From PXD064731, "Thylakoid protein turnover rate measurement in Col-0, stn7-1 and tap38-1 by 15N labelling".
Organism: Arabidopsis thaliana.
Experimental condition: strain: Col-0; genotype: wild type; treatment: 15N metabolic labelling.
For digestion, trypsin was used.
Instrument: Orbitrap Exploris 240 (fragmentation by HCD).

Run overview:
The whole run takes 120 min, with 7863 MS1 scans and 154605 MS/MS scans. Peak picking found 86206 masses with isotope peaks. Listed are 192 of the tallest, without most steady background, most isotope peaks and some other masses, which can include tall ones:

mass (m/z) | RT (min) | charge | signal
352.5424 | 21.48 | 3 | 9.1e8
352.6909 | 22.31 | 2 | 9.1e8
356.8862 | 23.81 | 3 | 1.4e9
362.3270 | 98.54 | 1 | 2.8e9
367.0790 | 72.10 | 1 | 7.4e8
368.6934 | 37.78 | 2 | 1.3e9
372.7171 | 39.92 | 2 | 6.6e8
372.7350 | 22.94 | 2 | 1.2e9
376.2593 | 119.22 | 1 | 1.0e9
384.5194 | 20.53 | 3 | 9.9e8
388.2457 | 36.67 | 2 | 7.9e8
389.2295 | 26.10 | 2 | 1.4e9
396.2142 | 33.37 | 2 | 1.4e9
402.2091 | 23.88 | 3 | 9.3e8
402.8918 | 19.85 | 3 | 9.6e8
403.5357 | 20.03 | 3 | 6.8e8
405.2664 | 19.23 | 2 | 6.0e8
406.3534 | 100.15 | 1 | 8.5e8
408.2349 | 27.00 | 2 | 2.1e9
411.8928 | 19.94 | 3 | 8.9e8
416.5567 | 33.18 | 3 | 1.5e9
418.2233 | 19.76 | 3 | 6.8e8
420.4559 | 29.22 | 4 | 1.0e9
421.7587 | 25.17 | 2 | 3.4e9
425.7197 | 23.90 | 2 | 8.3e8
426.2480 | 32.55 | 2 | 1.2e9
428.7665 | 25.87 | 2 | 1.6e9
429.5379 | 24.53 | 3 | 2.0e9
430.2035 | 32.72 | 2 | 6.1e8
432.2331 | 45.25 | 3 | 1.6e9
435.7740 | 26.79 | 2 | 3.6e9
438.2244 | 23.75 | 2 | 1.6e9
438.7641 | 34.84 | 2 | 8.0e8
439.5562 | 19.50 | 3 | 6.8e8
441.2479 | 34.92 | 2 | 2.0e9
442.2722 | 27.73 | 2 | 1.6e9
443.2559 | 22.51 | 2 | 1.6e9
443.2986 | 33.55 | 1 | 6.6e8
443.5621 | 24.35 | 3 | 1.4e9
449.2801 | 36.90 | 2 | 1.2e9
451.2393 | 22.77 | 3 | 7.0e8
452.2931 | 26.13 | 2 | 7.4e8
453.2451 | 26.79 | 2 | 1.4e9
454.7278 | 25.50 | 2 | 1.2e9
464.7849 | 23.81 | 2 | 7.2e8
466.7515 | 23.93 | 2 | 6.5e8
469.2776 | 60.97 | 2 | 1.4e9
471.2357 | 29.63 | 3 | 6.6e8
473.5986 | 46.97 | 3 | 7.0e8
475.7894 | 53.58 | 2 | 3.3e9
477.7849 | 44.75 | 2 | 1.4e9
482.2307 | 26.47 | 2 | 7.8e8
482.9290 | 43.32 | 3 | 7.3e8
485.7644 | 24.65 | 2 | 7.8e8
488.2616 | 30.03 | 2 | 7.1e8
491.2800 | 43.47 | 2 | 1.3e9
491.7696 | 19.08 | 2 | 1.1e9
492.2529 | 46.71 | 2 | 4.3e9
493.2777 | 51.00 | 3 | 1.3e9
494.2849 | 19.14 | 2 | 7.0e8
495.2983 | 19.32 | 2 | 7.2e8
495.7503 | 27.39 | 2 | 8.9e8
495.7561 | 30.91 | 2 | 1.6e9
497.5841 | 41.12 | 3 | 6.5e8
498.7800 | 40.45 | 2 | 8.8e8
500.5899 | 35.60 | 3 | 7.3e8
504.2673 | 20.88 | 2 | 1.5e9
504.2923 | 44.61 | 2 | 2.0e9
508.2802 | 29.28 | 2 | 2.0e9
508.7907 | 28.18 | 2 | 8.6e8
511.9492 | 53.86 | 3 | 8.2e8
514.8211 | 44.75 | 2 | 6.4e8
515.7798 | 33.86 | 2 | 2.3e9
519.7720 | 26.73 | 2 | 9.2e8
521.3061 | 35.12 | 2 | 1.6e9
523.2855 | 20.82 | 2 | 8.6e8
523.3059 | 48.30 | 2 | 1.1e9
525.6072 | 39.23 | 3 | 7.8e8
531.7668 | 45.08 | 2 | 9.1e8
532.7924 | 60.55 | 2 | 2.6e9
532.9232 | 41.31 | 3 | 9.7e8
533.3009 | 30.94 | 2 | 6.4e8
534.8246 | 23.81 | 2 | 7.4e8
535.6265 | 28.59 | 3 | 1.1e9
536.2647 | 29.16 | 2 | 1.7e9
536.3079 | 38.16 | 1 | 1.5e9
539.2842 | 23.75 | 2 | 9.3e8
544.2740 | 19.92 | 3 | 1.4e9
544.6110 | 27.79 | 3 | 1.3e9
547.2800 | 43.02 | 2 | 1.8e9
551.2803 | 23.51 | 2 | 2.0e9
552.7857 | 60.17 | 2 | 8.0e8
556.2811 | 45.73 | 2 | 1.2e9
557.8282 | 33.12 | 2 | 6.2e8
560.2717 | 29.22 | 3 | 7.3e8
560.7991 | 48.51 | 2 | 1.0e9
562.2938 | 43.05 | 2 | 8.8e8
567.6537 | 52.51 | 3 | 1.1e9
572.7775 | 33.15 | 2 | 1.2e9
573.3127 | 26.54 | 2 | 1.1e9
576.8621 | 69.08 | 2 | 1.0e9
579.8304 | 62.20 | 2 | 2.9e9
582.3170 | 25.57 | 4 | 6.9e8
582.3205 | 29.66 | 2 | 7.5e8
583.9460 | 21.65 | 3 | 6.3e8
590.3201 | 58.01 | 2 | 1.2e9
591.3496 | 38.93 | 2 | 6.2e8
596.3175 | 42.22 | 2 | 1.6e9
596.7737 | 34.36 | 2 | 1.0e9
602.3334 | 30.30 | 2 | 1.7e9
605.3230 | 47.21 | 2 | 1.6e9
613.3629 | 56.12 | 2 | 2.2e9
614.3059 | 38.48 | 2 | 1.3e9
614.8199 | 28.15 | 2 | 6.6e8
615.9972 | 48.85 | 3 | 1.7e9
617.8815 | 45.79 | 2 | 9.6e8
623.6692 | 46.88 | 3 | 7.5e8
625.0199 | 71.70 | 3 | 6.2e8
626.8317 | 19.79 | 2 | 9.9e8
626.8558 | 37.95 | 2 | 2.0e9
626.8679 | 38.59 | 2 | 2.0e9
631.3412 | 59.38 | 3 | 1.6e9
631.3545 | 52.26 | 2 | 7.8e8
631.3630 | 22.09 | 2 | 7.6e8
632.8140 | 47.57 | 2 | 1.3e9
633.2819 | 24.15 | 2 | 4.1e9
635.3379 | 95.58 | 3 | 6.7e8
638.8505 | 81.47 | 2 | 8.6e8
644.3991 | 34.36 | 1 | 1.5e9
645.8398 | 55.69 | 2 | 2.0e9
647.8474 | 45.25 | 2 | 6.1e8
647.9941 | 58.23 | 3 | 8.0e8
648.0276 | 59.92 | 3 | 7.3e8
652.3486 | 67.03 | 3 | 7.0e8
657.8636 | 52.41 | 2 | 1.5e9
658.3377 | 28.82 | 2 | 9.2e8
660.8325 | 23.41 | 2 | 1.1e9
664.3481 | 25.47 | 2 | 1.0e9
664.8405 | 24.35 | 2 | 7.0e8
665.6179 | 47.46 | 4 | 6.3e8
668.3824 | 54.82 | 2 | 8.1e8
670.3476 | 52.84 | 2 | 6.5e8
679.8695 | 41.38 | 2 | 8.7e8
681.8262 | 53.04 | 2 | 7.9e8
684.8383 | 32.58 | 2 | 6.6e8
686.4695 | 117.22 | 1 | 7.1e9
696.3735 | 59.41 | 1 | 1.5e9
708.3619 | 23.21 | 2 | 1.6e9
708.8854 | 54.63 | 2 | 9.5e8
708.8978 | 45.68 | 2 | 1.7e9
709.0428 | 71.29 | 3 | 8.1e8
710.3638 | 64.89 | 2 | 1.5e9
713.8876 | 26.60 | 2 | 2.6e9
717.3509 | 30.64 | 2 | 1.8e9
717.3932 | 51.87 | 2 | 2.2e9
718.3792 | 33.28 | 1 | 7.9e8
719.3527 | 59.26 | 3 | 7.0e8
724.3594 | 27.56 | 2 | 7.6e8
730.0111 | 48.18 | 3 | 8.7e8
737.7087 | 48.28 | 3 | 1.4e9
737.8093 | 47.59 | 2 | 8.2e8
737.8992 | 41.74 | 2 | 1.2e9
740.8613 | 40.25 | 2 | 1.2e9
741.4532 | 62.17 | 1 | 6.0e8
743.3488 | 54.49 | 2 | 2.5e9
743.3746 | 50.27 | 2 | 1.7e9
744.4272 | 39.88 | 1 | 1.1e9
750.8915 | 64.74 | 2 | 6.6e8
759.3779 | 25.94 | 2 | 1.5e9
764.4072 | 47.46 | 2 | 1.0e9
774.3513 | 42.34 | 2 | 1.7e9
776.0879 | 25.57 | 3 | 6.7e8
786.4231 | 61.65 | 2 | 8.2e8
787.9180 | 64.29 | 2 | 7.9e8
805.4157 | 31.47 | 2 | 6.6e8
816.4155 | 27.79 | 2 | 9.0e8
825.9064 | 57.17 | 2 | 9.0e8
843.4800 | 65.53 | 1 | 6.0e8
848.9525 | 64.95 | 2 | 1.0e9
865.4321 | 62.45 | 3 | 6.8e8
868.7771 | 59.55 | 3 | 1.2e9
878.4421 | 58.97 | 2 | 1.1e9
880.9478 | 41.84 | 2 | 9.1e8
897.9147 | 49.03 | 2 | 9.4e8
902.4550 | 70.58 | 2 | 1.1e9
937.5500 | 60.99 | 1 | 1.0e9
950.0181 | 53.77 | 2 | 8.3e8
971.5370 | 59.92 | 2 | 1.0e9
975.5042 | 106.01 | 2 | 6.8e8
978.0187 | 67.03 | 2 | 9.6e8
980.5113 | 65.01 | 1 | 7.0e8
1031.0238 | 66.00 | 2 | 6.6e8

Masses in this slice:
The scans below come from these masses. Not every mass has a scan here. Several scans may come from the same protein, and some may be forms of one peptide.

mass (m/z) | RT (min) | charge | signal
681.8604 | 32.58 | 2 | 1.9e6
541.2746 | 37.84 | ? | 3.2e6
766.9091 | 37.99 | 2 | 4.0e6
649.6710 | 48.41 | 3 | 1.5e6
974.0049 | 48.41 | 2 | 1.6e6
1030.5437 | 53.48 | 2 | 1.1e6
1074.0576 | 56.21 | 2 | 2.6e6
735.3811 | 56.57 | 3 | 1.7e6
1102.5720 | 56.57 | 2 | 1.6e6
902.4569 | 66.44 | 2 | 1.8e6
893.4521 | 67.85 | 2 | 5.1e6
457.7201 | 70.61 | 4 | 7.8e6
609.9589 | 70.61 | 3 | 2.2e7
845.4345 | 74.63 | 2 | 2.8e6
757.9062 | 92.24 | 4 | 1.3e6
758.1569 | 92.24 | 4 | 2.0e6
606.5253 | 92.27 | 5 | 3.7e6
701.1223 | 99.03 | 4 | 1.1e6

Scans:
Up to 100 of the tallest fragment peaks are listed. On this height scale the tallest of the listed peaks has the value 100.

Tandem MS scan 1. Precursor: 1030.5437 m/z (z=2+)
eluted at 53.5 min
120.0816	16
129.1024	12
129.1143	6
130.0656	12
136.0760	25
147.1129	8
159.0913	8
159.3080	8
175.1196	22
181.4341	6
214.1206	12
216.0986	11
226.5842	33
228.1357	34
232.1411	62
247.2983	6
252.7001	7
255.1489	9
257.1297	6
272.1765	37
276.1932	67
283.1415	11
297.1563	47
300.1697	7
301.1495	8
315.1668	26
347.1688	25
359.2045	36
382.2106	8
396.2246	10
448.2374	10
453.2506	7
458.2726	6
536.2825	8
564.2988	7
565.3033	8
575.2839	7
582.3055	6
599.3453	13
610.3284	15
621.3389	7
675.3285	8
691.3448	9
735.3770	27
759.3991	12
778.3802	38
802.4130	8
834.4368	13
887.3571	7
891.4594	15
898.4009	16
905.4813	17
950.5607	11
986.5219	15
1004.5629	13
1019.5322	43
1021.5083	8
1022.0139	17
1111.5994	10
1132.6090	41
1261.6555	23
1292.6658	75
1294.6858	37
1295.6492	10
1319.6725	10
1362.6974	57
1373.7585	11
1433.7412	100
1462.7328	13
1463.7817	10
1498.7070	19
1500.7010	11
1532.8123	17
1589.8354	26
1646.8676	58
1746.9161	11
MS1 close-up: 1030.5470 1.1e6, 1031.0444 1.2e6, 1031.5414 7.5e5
Annotation: y1 at 175.1196, y2 at 272.1765, y3 at 359.2045, y4 at 458.2726, y5 at 621.3389, y6 at 735.3770, y7 at 834.4368, y8 at 905.4813, y9 at 1019.5322, y10 at 1132.6090, y11 at 1261.6555, y12 at 1362.6974, y13 at 1433.7412, y14 at 1532.8123, y15 at 1589.8354, y16 at 1646.8676, b2 at 228.1357, b3 at 315.1668, y2-NH3 at 255.1489, b3-H2O at 297.1563, b4-H2O at 396.2246, b5-H2O at 453.2506, b7-NH3 at 610.3284, parent-NH3++ at 1022.0139, internal VN at 214.1206, internal NSV-H2O at 283.1415, internal NSV at 301.1495, imm R at 129.1143, imm Y at 136.0760
Best hit: LNSVGGVATEINAVNYVSPR 0.99
From: Photosystem II CP43 reaction center protein (psbC, P56778)

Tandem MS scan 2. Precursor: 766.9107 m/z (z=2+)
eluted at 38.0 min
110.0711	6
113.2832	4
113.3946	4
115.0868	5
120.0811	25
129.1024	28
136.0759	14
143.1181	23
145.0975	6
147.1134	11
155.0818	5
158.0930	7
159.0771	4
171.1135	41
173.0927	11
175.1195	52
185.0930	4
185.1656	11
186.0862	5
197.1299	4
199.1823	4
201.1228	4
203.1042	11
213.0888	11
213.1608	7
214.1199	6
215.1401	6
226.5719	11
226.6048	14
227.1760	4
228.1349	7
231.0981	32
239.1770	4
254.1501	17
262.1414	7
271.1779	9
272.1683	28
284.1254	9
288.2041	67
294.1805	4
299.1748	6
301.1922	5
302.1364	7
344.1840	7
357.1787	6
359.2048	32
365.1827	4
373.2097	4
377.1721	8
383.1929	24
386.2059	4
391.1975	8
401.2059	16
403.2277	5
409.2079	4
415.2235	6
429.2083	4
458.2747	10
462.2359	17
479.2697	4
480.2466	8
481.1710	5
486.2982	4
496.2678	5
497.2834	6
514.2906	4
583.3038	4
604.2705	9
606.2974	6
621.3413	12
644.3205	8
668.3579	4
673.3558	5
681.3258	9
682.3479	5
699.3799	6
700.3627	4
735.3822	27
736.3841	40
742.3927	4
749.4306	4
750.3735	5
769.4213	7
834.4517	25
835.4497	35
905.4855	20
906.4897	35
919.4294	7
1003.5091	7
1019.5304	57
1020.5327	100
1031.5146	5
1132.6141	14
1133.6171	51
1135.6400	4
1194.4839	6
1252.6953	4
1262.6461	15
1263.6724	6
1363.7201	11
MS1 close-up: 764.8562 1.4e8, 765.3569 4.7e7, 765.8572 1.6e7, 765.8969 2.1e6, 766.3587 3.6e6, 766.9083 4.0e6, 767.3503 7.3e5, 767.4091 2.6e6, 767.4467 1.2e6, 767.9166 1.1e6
Compared with scan 1, this peptide measures about 527.27 Da lighter. The peaks in common include scan 1's y3, y4, y5, y6, y7, y8, y9 and y10.
Annotation: y1 at 175.1195, y3 at 359.2048, y4 at 458.2747, y5 at 621.3413, y6 at 735.3822, y7 at 834.4517, y8 at 905.4855, y9 at 1019.5304, y10 at 1132.6141, b2 at 171.1135, b4 at 401.2059, b5 at 514.2906, y1-NH3 at 158.0930, b3-H2O at 254.1501, b4-H2O at 383.1929, b7-NH3 at 682.3479, a2 at 143.1181, a4 at 373.2097, a5 at 486.2982, internal ATE-H2O at 284.1254, internal INA at 299.1748, internal ATE at 302.1364, internal TEI at 344.1840, internal EIN at 357.1787, internal ATEI at 415.2235, imm Y at 136.0759
Best hit: VATEINAVNYVSPR 0.99
From: Photosystem II CP43 reaction center protein (psbC, P56778)

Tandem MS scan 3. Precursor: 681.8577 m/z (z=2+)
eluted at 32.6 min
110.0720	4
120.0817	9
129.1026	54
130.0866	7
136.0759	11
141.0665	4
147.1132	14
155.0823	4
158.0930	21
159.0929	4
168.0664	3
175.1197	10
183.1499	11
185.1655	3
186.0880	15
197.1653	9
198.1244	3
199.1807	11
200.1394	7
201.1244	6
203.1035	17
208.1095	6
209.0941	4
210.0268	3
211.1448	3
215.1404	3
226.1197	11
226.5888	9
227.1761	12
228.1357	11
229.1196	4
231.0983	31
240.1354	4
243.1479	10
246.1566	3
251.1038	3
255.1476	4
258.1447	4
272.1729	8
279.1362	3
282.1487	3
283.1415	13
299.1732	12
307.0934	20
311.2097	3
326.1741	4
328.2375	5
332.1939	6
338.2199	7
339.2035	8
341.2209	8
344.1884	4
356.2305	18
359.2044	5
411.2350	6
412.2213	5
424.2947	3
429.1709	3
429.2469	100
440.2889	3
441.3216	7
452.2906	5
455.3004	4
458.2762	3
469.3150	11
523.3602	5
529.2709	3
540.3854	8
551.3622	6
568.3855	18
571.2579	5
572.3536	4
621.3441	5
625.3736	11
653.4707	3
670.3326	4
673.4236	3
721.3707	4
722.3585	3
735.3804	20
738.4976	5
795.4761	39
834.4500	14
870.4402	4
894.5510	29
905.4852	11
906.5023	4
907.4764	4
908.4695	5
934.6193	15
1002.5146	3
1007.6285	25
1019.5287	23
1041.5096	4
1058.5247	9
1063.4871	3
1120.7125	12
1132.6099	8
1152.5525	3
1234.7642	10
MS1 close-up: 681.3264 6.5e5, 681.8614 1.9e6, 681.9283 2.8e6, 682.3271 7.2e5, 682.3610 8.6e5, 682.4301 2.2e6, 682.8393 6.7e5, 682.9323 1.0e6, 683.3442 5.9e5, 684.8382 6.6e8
Against scan 2, the neutral mass is about 170.11 Da lighter. The peaks in common include that scan's y3, y4, y5, y6, y7, y8, y9 and y10. Moved by the same mass: that scan's b4 to 231.0983 (b2 here), b5 to 344.1884 (b3 here).
Annotation: y1 at 175.1197, y2 at 272.1729, y3 at 359.2044, y4 at 458.2762, y5 at 621.3441, y6 at 735.3804, y7 at 834.4500, y8 at 905.4852, y9 at 1019.5287, y10 at 1132.6099, b2 at 231.0983, b3 at 344.1884, b5 at 529.2709, y1-NH3 at 158.0930, y2-NH3 at 255.1476, y9-NH3 at 1002.5146, b3-H2O at 326.1741, a2 at 203.1035, internal INA at 299.1732, imm Y at 136.0759
Best hit: TEINAVNYVSPR 0.99
From: Photosystem II CP43 reaction center protein (psbC, P56778)

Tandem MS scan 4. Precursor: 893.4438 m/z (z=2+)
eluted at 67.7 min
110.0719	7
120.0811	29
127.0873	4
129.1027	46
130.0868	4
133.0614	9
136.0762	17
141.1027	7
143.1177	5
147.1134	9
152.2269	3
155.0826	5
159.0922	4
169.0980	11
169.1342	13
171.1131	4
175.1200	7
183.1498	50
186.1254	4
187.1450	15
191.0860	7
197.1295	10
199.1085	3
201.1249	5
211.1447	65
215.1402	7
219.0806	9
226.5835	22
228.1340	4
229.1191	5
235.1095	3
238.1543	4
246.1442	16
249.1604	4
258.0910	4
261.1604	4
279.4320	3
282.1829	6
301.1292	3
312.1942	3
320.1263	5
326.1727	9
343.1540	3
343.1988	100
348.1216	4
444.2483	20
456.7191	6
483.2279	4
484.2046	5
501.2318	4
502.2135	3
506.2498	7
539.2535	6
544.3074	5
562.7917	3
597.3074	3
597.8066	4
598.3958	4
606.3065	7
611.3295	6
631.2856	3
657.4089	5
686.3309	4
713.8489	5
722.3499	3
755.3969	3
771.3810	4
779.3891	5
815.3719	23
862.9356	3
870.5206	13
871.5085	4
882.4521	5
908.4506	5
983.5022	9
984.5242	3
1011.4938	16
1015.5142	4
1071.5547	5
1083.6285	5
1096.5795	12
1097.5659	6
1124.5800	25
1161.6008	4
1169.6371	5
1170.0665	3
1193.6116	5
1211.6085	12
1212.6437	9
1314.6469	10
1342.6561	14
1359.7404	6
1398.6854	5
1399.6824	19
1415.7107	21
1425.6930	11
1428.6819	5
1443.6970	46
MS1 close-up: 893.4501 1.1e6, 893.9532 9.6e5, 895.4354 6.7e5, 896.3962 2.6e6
Annotation: y1 at 133.0614, y2 at 246.1442, y3 at 343.1988, y4 at 444.2483, b2 at 171.1131, b5 at 539.2535, b6 at 686.3309, b7 at 815.3719, b8++ at 456.7191, b9 at 1011.4938, b9++ at 506.2498, b10 at 1124.5800, b10++ at 562.7917, b11 at 1211.6085, b11++ at 606.3065, b12 at 1342.6561, b13 at 1443.6970, b13++ at 722.3499, y2-H2O at 228.1340, y2-NH3 at 229.1191, y3-NH3 at 326.1727, b11-H2O at 1193.6116, b11-H2O++ at 597.3074, b13-H2O at 1425.6930, b13-NH3++ at 713.8489, a2 at 143.1177, a9 at 983.5022, a10 at 1096.5795, a12 at 1314.6469, a13 at 1415.7107, internal TPL at 312.1942, internal SMT at 320.1263, imm F at 120.0811
Best hit: GID[-18.0106]RDFEPVLSMTPLN 0.45 or GIDRD[-18.0106]FEPVLSMTPLN 0.45
From: Photosystem II CP43 reaction center protein (psbC, P56778)

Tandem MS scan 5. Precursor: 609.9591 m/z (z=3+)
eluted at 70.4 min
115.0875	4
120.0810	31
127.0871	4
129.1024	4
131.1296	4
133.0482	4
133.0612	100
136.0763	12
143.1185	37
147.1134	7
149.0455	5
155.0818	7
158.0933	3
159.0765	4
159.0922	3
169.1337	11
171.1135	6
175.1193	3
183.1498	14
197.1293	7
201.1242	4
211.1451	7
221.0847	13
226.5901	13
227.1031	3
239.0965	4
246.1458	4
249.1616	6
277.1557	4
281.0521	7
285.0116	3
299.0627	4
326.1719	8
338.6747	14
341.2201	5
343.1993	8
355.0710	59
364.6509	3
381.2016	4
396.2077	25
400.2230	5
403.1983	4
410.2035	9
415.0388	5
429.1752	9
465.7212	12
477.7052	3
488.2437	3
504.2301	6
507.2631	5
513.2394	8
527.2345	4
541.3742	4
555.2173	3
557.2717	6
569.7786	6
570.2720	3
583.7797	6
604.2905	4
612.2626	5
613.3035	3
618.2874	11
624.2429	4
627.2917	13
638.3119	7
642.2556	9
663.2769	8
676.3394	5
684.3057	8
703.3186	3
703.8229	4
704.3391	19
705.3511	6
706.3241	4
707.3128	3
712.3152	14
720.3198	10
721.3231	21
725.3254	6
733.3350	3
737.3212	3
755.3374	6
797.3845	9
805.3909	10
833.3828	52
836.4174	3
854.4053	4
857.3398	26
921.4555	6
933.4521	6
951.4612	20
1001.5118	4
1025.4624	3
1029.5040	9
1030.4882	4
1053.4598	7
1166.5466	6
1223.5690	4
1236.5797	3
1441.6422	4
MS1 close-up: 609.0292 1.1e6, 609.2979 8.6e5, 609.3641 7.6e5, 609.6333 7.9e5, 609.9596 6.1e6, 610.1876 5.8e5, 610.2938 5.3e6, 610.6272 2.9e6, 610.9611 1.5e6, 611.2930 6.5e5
Annotation: y1 at 133.0612, y2 at 246.1458, y3 at 343.1993, b2 at 171.1135, b5 at 557.2717, b6 at 704.3391, b7 at 857.3398, b7++ at 429.1752, b8++ at 477.7052, b9 at 1053.4598, b9++ at 527.2345, b10 at 1166.5466, b10++ at 583.7797, b11++ at 627.2917, y3-NH3 at 326.1719, b11-H2O++ at 618.2874, b12-NH3++ at 684.3057, a2 at 143.1185, a6 at 676.3394, a9 at 1025.4624, imm F at 120.0810
Best hit: GIDRDFEPVLSMTPLN with an aluminium ion in place of three protons (+23.958 Da); the site is not settled 0.90
From: Photosystem II CP43 reaction center protein (psbC, P56778)

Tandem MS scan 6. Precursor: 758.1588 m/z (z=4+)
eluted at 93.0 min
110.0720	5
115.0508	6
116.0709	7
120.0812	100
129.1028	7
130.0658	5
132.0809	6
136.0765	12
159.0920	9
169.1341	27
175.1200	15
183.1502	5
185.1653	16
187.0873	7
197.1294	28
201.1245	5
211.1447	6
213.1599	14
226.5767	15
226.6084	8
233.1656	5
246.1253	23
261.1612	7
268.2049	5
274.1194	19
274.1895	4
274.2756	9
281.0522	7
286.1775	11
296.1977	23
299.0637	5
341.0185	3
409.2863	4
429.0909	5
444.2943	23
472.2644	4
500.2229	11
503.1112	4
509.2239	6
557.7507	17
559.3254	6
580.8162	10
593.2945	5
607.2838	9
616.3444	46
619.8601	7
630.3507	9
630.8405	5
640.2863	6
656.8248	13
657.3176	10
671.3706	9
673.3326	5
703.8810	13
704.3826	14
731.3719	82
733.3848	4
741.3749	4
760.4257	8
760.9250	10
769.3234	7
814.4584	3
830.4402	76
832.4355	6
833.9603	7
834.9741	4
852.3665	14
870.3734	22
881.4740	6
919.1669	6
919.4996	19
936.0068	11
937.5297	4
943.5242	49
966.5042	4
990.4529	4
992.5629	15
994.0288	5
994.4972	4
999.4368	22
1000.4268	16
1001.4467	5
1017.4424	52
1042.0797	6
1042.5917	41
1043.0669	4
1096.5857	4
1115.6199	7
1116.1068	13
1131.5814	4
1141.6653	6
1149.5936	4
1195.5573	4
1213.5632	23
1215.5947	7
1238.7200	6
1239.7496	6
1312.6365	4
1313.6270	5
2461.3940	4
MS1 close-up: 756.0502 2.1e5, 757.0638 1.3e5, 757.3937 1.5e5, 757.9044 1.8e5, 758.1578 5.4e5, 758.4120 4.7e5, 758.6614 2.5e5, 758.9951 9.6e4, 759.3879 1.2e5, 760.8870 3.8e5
Annotation: y1 at 175.1200, y10++ at 580.8162, y11++ at 630.3507, y12++ at 703.8810, y13++ at 760.4257, y14++ at 833.9603, y16++ at 936.0068, y18++ at 1042.0797, y19++ at 1115.6199, y23+++ at 881.4740, y24+++ at 919.1669, b2 at 274.1194, a2 at 246.1253, imm H at 110.0720, imm F at 120.0812, imm W at 159.0920, y12++ isotope at 704.3826, y13++ isotope at 760.9250, y24+++ isotope at 919.4996
Best hit: SWLSTSHFVLGFFLFVGHLWHAGRAR at M+1 0.99
From: Photosystem II CP43 reaction center protein (psbC, P56778)

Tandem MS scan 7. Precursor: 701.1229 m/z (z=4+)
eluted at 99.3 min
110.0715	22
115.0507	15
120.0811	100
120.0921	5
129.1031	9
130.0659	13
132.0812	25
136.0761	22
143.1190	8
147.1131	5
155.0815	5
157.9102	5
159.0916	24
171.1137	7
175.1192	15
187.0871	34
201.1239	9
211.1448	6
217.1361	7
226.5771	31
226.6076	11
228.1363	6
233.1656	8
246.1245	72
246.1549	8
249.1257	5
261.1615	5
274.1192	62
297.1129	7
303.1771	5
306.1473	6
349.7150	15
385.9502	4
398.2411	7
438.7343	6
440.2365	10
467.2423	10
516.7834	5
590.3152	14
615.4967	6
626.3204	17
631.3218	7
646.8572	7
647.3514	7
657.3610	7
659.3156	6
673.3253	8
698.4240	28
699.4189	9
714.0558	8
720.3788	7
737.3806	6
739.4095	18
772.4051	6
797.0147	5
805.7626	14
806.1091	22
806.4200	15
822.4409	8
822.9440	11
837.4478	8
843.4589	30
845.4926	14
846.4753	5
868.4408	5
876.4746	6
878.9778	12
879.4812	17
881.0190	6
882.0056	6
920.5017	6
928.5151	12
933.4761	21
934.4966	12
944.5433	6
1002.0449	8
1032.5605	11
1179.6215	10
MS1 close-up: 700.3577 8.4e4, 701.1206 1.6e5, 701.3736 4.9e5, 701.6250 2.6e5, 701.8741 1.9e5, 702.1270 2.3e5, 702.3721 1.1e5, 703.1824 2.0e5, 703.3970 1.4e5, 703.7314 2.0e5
Annotation: y1 at 175.1192, y3 at 303.1771, y4 at 440.2365, y5 at 626.3204, y6 at 739.4095, y7 at 876.4746, y7++ at 438.7343, y8 at 933.4761, y8++ at 467.2423, y9 at 1032.5605, y9++ at 516.7834, y10 at 1179.6215, y10++ at 590.3152, y11++ at 646.8572, y12++ at 720.3788, y14++ at 822.4409, y15++ at 878.9778, y16++ at 928.5151, y17++ at 1002.0449, y18+++ at 714.0558, y21+++ at 805.7626, y22+++ at 843.4589, b2 at 274.1192, a2 at 246.1245, parent+++ at 934.4966, internal LG-CO at 143.1190, internal LG at 171.1137, internal LS at 201.1239, internal FL-CO at 233.1656, internal FL at 261.1615, imm H at 110.0715, imm F at 120.0811, imm W at 159.0916, y14++ isotope at 822.9440, y15++ isotope at 879.4812
Best hit: SWLSTSHFVLGFFLFVGHLWHAGR 0.99
From: Photosystem II CP43 reaction center protein (psbC, P56778)

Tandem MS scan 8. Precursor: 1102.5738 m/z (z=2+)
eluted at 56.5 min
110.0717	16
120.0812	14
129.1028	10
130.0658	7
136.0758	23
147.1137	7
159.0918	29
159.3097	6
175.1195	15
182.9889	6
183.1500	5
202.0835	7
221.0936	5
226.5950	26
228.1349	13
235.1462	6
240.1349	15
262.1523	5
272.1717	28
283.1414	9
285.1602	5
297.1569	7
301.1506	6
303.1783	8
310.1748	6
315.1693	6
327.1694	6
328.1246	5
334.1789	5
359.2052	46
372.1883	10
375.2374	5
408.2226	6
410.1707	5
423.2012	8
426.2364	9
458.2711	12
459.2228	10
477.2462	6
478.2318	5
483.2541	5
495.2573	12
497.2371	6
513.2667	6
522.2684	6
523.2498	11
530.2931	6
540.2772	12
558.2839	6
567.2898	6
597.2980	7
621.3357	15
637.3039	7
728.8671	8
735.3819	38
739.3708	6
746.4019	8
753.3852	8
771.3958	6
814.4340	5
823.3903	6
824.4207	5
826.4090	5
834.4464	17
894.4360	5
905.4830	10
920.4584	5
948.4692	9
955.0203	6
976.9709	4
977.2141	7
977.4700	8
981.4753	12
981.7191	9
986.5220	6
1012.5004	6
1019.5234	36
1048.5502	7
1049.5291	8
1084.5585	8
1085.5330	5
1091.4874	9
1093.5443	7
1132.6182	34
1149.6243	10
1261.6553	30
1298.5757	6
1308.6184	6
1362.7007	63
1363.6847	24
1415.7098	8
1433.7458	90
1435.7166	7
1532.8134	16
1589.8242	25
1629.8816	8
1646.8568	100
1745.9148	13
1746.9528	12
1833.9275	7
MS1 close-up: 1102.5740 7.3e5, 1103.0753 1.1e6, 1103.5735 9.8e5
Compared with scan 1, this peptide measures about 144.06 Da heavier. Shared peaks include that scan's y9, y10, y11, y12, y13, y14, y15 and y16. Moved by the same mass: scan 1's b2 to 372.1883 (b4 here), b3 to 459.2228 (b5 here).
Annotation: y1 at 175.1195, y2 at 272.1717, y3 at 359.2052, y4 at 458.2711, y5 at 621.3357, y6 at 735.3819, y7 at 834.4464, y8 at 905.4830, y9 at 1019.5234, y10 at 1132.6182, y11 at 1261.6553, y12 at 1362.7007, y13 at 1433.7458, y14 at 1532.8134, y15 at 1589.8242, y16 at 1646.8568, y17 at 1745.9148, b4 at 372.1883, b5 at 459.2228, b6 at 558.2839, b9 at 771.3958, y13-H2O at 1415.7098, b3-H2O at 240.1349, b6-H2O at 540.2772, b7-H2O at 597.2980, b9-H2O at 753.3852, b10-H2O at 824.4207, a6 at 530.2931, parent-H2O++ at 1093.5443, internal NS at 202.0835, internal LN at 228.1349, internal NSV-H2O at 283.1414, internal NSV at 301.1506, imm Y at 136.0758
Best hit: GSLNSVGGVATEINAVNYVSPR 0.99
From: Photosystem II CP43 reaction center protein (psbC, P56778)

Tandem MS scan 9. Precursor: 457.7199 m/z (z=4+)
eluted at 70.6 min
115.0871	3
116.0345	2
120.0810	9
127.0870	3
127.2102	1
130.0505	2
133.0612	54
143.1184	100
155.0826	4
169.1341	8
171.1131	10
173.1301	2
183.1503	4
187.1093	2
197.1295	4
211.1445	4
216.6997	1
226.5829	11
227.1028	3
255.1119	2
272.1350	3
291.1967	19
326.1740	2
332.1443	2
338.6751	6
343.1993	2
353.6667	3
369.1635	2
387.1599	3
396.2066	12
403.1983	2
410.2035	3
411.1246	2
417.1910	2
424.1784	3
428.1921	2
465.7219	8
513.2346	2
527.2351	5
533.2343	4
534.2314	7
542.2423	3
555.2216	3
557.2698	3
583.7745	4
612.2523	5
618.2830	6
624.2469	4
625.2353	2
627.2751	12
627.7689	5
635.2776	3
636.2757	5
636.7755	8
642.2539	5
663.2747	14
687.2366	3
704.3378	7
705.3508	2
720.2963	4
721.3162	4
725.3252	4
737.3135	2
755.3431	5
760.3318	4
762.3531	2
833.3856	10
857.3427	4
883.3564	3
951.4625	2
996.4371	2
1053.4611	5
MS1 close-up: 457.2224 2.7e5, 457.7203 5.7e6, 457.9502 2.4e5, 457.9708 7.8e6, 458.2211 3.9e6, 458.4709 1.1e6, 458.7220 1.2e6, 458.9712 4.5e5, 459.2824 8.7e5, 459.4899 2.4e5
Same neutral mass and time as scan 5, whose b2, b5, b6, b7, b9, b9++, b10++ and y3 are here too. So this is probably the same peptide, although on its own this scan gives no match.
Annotation: none made
Best hit: none found

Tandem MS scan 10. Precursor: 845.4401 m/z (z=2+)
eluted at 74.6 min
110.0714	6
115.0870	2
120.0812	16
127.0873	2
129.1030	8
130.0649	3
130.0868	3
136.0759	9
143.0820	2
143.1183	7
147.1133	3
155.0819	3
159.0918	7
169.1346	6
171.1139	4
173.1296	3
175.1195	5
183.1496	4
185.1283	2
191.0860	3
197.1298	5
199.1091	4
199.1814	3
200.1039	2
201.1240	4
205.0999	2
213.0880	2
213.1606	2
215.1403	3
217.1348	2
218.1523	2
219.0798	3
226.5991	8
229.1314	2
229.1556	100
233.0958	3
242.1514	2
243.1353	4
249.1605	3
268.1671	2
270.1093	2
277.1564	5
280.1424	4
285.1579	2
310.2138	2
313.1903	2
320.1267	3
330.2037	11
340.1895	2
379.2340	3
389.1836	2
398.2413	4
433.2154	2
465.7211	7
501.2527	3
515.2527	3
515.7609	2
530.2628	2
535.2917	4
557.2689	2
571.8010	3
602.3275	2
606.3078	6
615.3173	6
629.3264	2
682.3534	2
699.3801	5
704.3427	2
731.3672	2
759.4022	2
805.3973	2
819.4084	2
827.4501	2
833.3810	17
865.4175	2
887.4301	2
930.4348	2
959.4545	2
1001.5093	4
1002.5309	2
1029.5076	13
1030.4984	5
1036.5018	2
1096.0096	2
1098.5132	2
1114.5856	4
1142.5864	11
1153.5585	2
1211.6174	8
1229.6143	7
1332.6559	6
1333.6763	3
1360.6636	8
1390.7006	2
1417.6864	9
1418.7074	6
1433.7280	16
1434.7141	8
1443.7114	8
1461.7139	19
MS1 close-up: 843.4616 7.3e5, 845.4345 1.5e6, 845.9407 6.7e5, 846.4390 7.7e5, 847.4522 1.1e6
Relative to scan 5, this peptide measures about 137.99 Da lighter. The peaks in common include scan 5's b2, b5 and b6.
Annotation: y2 at 229.1556, y3 at 330.2037, b2 at 171.1139, b5 at 557.2689, b6 at 704.3427, b7 at 833.3810, b8 at 930.4348, b8++ at 465.7211, b9 at 1029.5076, b9++ at 515.2527, b10 at 1142.5864, b10++ at 571.8010, b11 at 1229.6143, b11++ at 615.3173, b12 at 1360.6636, b13 at 1461.7139, b13++ at 731.3672, y5-H2O at 530.2628, b11-H2O at 1211.6174, b11-H2O++ at 606.3078, b13-H2O at 1443.7114, a2 at 143.1183, a9 at 1001.5093, internal PV-CO at 169.1346, internal LS-CO at 173.1296, internal SM-CO at 191.0860, internal PV at 197.1298, internal TP at 199.1091, internal LS at 201.1240, internal MT-CO at 205.0999, internal VL at 213.1606, internal SM at 219.0798, internal MT at 233.0958, internal PVL at 310.2138, internal SMT at 320.1267, internal LSMT at 433.2154, imm F at 120.0812
Best hit: GIDRDFEPVLSMTPL 0.99
From: Photosystem II CP43 reaction center protein (psbC, P56778)

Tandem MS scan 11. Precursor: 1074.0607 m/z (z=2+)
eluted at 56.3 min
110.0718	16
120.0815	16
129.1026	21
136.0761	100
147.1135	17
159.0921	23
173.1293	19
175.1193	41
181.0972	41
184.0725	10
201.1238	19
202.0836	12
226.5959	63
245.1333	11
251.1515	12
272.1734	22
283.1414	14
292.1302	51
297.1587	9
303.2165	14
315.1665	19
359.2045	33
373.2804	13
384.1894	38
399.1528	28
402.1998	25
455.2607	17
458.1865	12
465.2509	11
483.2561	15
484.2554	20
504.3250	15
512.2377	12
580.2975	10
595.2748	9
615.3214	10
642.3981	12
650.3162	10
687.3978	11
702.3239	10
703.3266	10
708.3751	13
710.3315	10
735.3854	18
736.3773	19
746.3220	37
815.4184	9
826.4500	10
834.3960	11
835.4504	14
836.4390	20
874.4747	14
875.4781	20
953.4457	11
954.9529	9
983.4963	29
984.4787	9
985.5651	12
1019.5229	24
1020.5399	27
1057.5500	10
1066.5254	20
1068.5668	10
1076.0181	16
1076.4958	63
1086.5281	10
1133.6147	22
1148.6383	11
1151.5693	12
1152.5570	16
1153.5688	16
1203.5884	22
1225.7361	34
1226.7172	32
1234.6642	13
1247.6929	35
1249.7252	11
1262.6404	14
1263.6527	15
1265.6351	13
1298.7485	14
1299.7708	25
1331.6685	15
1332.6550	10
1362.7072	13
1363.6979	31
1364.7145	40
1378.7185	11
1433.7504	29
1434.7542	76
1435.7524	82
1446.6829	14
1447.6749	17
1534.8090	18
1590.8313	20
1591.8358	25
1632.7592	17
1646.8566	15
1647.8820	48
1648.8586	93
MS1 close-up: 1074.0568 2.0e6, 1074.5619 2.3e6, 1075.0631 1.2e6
Compared with scan 8, this peptide measures about 57.03 Da lighter. Recurring here: that scan's y1, y2, y3, y6, y9, y12, y13 and y16. Shifted by that mass: that scan's b4 to 315.1665 (b3 here), b5 to 402.1998 (b4 here).
Annotation: y1 at 175.1193, y2 at 272.1734, y3 at 359.2045, y6 at 735.3854, y9 at 1019.5229, y12 at 1362.7072, y13 at 1433.7504, y16 at 1646.8566, b2 at 201.1238, b3 at 315.1665, b4 at 402.1998, b7 at 615.3214, y13-H2O++ at 708.3751, y16-NH3++ at 815.4184, b3-H2O at 297.1587, b4-H2O at 384.1894, b5-H2O at 483.2561, a2 at 173.1293, imm Y at 136.0761
Best hit: SLNSVGGVATEINAVNYVSPR 0.99
From: Photosystem II CP43 reaction center protein (psbC, P56778)

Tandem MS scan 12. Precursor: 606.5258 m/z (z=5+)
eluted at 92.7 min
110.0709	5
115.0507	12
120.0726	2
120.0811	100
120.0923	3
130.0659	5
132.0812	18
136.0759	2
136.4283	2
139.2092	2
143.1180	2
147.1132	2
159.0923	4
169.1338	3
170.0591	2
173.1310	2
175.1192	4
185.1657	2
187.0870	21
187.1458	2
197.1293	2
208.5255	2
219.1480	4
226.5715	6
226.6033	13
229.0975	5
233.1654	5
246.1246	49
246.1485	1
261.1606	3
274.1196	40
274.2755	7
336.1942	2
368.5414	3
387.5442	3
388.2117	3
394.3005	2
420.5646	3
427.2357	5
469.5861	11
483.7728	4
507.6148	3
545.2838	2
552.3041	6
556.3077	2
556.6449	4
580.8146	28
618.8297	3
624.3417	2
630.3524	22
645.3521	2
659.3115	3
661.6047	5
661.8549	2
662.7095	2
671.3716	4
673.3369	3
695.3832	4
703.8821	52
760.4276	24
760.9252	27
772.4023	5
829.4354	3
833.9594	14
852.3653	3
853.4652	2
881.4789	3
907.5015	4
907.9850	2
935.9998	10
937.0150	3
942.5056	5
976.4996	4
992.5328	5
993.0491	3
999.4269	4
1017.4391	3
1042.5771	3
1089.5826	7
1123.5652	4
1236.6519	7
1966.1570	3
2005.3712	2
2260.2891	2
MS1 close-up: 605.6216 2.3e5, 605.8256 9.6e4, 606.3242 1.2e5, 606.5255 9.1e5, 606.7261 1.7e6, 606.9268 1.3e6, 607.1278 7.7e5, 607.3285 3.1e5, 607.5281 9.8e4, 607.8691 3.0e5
Against scan 7, the neutral mass is about 227.13 Da heavier. The peaks in common include that scan's b2 and y1. Shifted by that mass, divided by the ion's charge: scan 7's y5 to 853.4652 (y7 here), y7++ to 552.3041 (y9++ here), y8++ to 580.8146 (y10++ here), y9++ to 630.3524 (y11++ here), y10++ to 703.8821 (y12++ here).
Annotation: y1 at 175.1192, y7 at 853.4652, y7++ at 427.2357, y8++ at 483.7728, y9++ at 552.3041, y9+++ at 368.5414, y10++ at 580.8146, y10+++ at 387.5442, y11++ at 630.3524, y11+++ at 420.5646, y12++ at 703.8821, y12+++ at 469.5861, y13++ at 760.4276, y14++ at 833.9594, y14+++ at 556.3077, y15++ at 907.5015, y16++ at 935.9998, y16+++ at 624.3417, y17++ at 992.5328, y23+++ at 881.4789, b2 at 274.1196, a2 at 246.1246, internal FL-CO at 233.1654, internal FL at 261.1606, imm H at 110.0709, imm F at 120.0811, imm W at 159.0923, y14+++ isotope at 556.6449, y13++ isotope at 760.9252
Best hit: SWLSTSHFVLGFFLFVGHLWHAGRAR 0.99
From: Photosystem II CP43 reaction center protein (psbC, P56778)

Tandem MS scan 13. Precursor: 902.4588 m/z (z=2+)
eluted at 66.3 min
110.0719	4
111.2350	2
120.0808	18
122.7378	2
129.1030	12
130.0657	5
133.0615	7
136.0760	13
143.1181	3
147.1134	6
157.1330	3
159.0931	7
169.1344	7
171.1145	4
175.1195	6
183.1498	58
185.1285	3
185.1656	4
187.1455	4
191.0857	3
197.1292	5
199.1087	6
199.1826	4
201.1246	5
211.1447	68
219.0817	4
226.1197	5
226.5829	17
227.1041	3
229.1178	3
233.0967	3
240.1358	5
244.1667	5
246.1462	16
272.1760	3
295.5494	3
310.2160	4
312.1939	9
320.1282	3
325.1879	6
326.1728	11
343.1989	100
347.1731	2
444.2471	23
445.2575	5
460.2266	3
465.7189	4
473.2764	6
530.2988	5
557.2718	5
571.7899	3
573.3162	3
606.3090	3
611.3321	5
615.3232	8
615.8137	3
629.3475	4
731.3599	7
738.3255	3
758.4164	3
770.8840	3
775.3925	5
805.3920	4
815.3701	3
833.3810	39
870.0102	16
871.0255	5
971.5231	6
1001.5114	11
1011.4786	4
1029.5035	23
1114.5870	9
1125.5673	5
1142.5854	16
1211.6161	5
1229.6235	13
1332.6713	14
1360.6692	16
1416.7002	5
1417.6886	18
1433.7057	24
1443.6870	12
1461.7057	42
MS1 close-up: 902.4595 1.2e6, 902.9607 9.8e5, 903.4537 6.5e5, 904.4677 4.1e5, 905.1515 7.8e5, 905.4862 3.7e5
Against scan 5, this peptide measures about 23.95 Da lighter. The peaks in common include that scan's b2, b5, y1, y2 and y3. Moved by the same mass, divided by the ion's charge: scan 5's b7 to 833.3810, b8++ to 465.7189, b9 to 1029.5035, b10 to 1142.5854, b10++ to 571.7899.
Annotation: y1 at 133.0615, y2 at 246.1462, y3 at 343.1989, y4 at 444.2471, y7 at 775.3925, y9 at 971.5231, b2 at 171.1145, b5 at 557.2718, b7 at 833.3810, b8++ at 465.7189, b9 at 1029.5035, b10 at 1142.5854, b10++ at 571.7899, b11 at 1229.6235, b11++ at 615.3232, b12 at 1360.6692, b13 at 1461.7057, b13++ at 731.3599, y2-NH3 at 229.1178, y3-H2O at 325.1879, y3-NH3 at 326.1728, b7-H2O at 815.3701, b9-H2O at 1011.4786, b10-NH3 at 1125.5673, b11-H2O at 1211.6161, b11-H2O++ at 606.3090, b13-H2O at 1443.6870, b14-H2O++ at 770.8840, a2 at 143.1181, a7 at 805.3920, a9 at 1001.5114, a10 at 1114.5870, a12 at 1332.6713, a13 at 1433.7057, internal PV-CO at 169.1344, internal PL-CO at 183.1498, internal SM-CO at 191.0857, internal PV at 197.1292, internal TP at 199.1087, internal LS at 201.1246, internal PL at 211.1447, internal SM at 219.0817, internal EP at 227.1041, internal MT at 233.0967, internal PVL at 310.2160, internal TPL at 312.1939, internal SMT at 320.1282, imm F at 120.0808
Best hit: GIDRDFEPVLSMTPLN 0.99
From: Photosystem II CP43 reaction center protein (psbC, P56778)

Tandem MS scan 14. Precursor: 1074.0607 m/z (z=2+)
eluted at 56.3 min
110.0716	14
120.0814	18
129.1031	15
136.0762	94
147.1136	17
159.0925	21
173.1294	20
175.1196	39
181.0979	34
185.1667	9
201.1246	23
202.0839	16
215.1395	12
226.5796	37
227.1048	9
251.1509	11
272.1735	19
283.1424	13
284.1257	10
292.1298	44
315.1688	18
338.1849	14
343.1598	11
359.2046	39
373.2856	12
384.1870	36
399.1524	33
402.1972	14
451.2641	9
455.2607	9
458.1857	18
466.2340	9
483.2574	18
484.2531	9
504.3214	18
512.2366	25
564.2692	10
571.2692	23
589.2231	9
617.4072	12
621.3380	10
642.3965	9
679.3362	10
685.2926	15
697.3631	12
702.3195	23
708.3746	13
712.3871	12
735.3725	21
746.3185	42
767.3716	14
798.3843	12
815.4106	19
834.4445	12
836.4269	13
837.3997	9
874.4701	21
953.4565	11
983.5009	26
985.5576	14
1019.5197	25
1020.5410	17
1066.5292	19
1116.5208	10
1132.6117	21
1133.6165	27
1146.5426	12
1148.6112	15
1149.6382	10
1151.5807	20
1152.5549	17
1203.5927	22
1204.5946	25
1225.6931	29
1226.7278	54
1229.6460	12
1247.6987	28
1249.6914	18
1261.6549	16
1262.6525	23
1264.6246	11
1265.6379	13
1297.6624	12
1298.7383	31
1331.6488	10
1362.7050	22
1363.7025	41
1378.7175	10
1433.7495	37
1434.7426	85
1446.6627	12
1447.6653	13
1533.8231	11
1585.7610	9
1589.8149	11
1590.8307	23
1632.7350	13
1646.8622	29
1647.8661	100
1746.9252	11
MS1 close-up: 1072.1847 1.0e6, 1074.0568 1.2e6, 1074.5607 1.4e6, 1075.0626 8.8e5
Same precursor as scan 11 and at about the same time. The peaks in common include that scan's y1, y2, y3, y6, y9, y12, y13 and y16.
Annotation: y1 at 175.1196, y2 at 272.1735, y3 at 359.2046, y5 at 621.3380, y6 at 735.3725, y7 at 834.4445, y9 at 1019.5197, y10 at 1132.6117, y11 at 1261.6549, y12 at 1362.7050, y13 at 1433.7495, y15 at 1589.8149, y16 at 1646.8622, b2 at 201.1246, b3 at 315.1688, b4 at 402.1972, y13-H2O++ at 708.3746, y16-NH3++ at 815.4106, b4-H2O at 384.1870, b5-H2O at 483.2574, b8-NH3 at 697.3631, a2 at 173.1294, imm Y at 136.0762, y10 isotope at 1133.6165, y11 isotope at 1262.6525
Best hit: SLNSVGGVATEINAVNYVSPR 0.99
From: Photosystem II CP43 reaction center protein (psbC, P56778)

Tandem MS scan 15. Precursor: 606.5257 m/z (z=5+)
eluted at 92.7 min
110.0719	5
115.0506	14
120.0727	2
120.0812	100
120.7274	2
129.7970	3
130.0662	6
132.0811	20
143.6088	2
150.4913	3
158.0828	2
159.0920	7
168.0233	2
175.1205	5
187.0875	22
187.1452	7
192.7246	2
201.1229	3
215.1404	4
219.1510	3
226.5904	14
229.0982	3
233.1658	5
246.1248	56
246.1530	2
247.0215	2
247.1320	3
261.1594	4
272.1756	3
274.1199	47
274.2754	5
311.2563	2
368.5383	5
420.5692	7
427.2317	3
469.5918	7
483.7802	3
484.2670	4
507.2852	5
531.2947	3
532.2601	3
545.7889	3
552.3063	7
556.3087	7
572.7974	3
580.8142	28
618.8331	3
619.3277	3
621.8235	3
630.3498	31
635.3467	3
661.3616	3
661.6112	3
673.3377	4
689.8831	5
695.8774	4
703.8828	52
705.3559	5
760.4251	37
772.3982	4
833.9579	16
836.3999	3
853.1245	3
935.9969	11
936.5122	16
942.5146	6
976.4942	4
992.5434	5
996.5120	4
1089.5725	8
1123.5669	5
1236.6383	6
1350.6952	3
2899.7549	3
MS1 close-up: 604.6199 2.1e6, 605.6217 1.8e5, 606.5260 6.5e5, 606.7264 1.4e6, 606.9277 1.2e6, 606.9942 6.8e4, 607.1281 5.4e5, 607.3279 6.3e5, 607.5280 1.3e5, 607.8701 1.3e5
Same precursor as scan 12 and at about the same time. The peaks in common include scan 12's y11+++, y12++, y12+++, y13++, y14++, y14+++, y16++ and y17++.
Annotation: y1 at 175.1205, y2 at 246.1530, y7++ at 427.2317, y8++ at 483.7802, y9++ at 552.3063, y9+++ at 368.5383, y10++ at 580.8142, y11++ at 630.3498, y11+++ at 420.5692, y12++ at 703.8828, y12+++ at 469.5918, y13++ at 760.4251, y13+++ at 507.2852, y14++ at 833.9579, y14+++ at 556.3087, y16++ at 935.9969, y17++ at 992.5434, b2 at 274.1199, a2 at 246.1248, internal LS at 201.1229, internal FL-CO at 233.1658, internal FL at 261.1594, imm H at 110.0719, imm F at 120.0812, imm W at 159.0920
Best hit: SWLSTSHFVLGFFLFVGHLWHAGRAR 0.99
From: Photosystem II CP43 reaction center protein (psbC, P56778)

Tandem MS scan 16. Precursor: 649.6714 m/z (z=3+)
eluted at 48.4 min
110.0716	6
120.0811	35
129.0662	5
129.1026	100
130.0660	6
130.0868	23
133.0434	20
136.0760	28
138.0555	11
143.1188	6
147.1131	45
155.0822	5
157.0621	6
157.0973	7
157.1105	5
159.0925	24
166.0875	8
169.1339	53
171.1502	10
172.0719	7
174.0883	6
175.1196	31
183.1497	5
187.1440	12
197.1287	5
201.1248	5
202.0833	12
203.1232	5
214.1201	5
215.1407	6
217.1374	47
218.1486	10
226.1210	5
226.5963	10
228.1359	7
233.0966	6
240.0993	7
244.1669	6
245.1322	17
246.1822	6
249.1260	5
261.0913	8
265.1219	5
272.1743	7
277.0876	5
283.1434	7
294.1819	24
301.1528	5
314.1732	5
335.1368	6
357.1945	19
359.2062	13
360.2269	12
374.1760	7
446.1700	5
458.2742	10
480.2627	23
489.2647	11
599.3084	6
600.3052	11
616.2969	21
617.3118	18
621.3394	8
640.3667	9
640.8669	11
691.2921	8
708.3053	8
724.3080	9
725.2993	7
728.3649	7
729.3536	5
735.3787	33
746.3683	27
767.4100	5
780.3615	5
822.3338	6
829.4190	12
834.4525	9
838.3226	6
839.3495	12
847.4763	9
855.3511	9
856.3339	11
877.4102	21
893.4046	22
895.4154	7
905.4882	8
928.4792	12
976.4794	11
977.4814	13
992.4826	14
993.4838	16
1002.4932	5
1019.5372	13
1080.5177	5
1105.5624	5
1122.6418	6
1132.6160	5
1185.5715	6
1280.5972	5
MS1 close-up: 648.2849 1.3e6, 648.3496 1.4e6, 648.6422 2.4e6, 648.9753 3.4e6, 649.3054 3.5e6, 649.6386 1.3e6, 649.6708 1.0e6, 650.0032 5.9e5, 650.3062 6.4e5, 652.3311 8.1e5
Relative to scan 1, this peptide measures about 113.08 Da lighter. Recurring here: that scan's y3, y4, y5, y6, y7, y8, y9 and y10. Shifted by that mass: that scan's b3 to 202.0833 (b2 here).
Annotation: y1 at 175.1196, y2 at 272.1743, y3 at 359.2062, y4 at 458.2742, y5 at 621.3394, y6 at 735.3787, y7 at 834.4525, y8 at 905.4882, y9 at 1019.5372, y10 at 1132.6160, b2 at 202.0833, b3 at 301.1528, b10 at 928.4792, y1-H2O at 157.1105, b3-H2O at 283.1434, a2 at 174.0883, imm Y at 136.0760
Best hit: NSVGGVATEINAVNYVSPR 0.99
From: Photosystem II CP43 reaction center protein (psbC, P56778)

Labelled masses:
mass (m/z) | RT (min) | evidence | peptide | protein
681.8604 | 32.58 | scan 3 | TEINAVNYVSPR | psbC
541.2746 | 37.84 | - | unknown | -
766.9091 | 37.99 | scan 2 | VATEINAVNYVSPR | psbC
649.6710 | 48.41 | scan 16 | NSVGGVATEINAVNYVSPR | psbC
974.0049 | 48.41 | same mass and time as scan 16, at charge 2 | NSVGGVATEINAVNYVSPR | psbC
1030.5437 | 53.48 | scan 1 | LNSVGGVATEINAVNYVSPR | psbC
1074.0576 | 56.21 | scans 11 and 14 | SLNSVGGVATEINAVNYVSPR | psbC
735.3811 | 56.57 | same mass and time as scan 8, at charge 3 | GSLNSVGGVATEINAVNYVSPR | psbC
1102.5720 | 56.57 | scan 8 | GSLNSVGGVATEINAVNYVSPR | psbC
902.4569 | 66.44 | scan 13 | GIDRDFEPVLSMTPLN | psbC
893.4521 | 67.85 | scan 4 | GID[-18.0106]RDFEPVLSMTPLN (site uncertain) | psbC
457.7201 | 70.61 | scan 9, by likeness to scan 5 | GIDRDFEPVLSMTPLN + an aluminium ion in place of three protons (+23.958 Da) (site open) | psbC
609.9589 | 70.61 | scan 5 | GIDRDFEPVLSMTPLN plus an aluminium ion in place of three protons (+23.958 Da), site not determined | psbC
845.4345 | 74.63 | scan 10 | GIDRDFEPVLSMTPL | psbC
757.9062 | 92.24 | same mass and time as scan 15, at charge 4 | SWLSTSHFVLGFFLFVGHLWHAGRAR | psbC
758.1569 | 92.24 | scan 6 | SWLSTSHFVLGFFLFVGHLWHAGRAR at M+1 | psbC
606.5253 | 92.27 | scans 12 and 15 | SWLSTSHFVLGFFLFVGHLWHAGRAR | psbC
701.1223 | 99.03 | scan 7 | SWLSTSHFVLGFFLFVGHLWHAGR | psbC

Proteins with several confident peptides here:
- Scans 1, 2, 3, 4, 5, 6, 7, 8, 10, 11, 12, 13, 14, 15 and 16: 10 peptides of Photosystem II CP43 reaction center protein (psbC, P56778). These scans cover residues 402-449 and 458-473 of its 473 residues.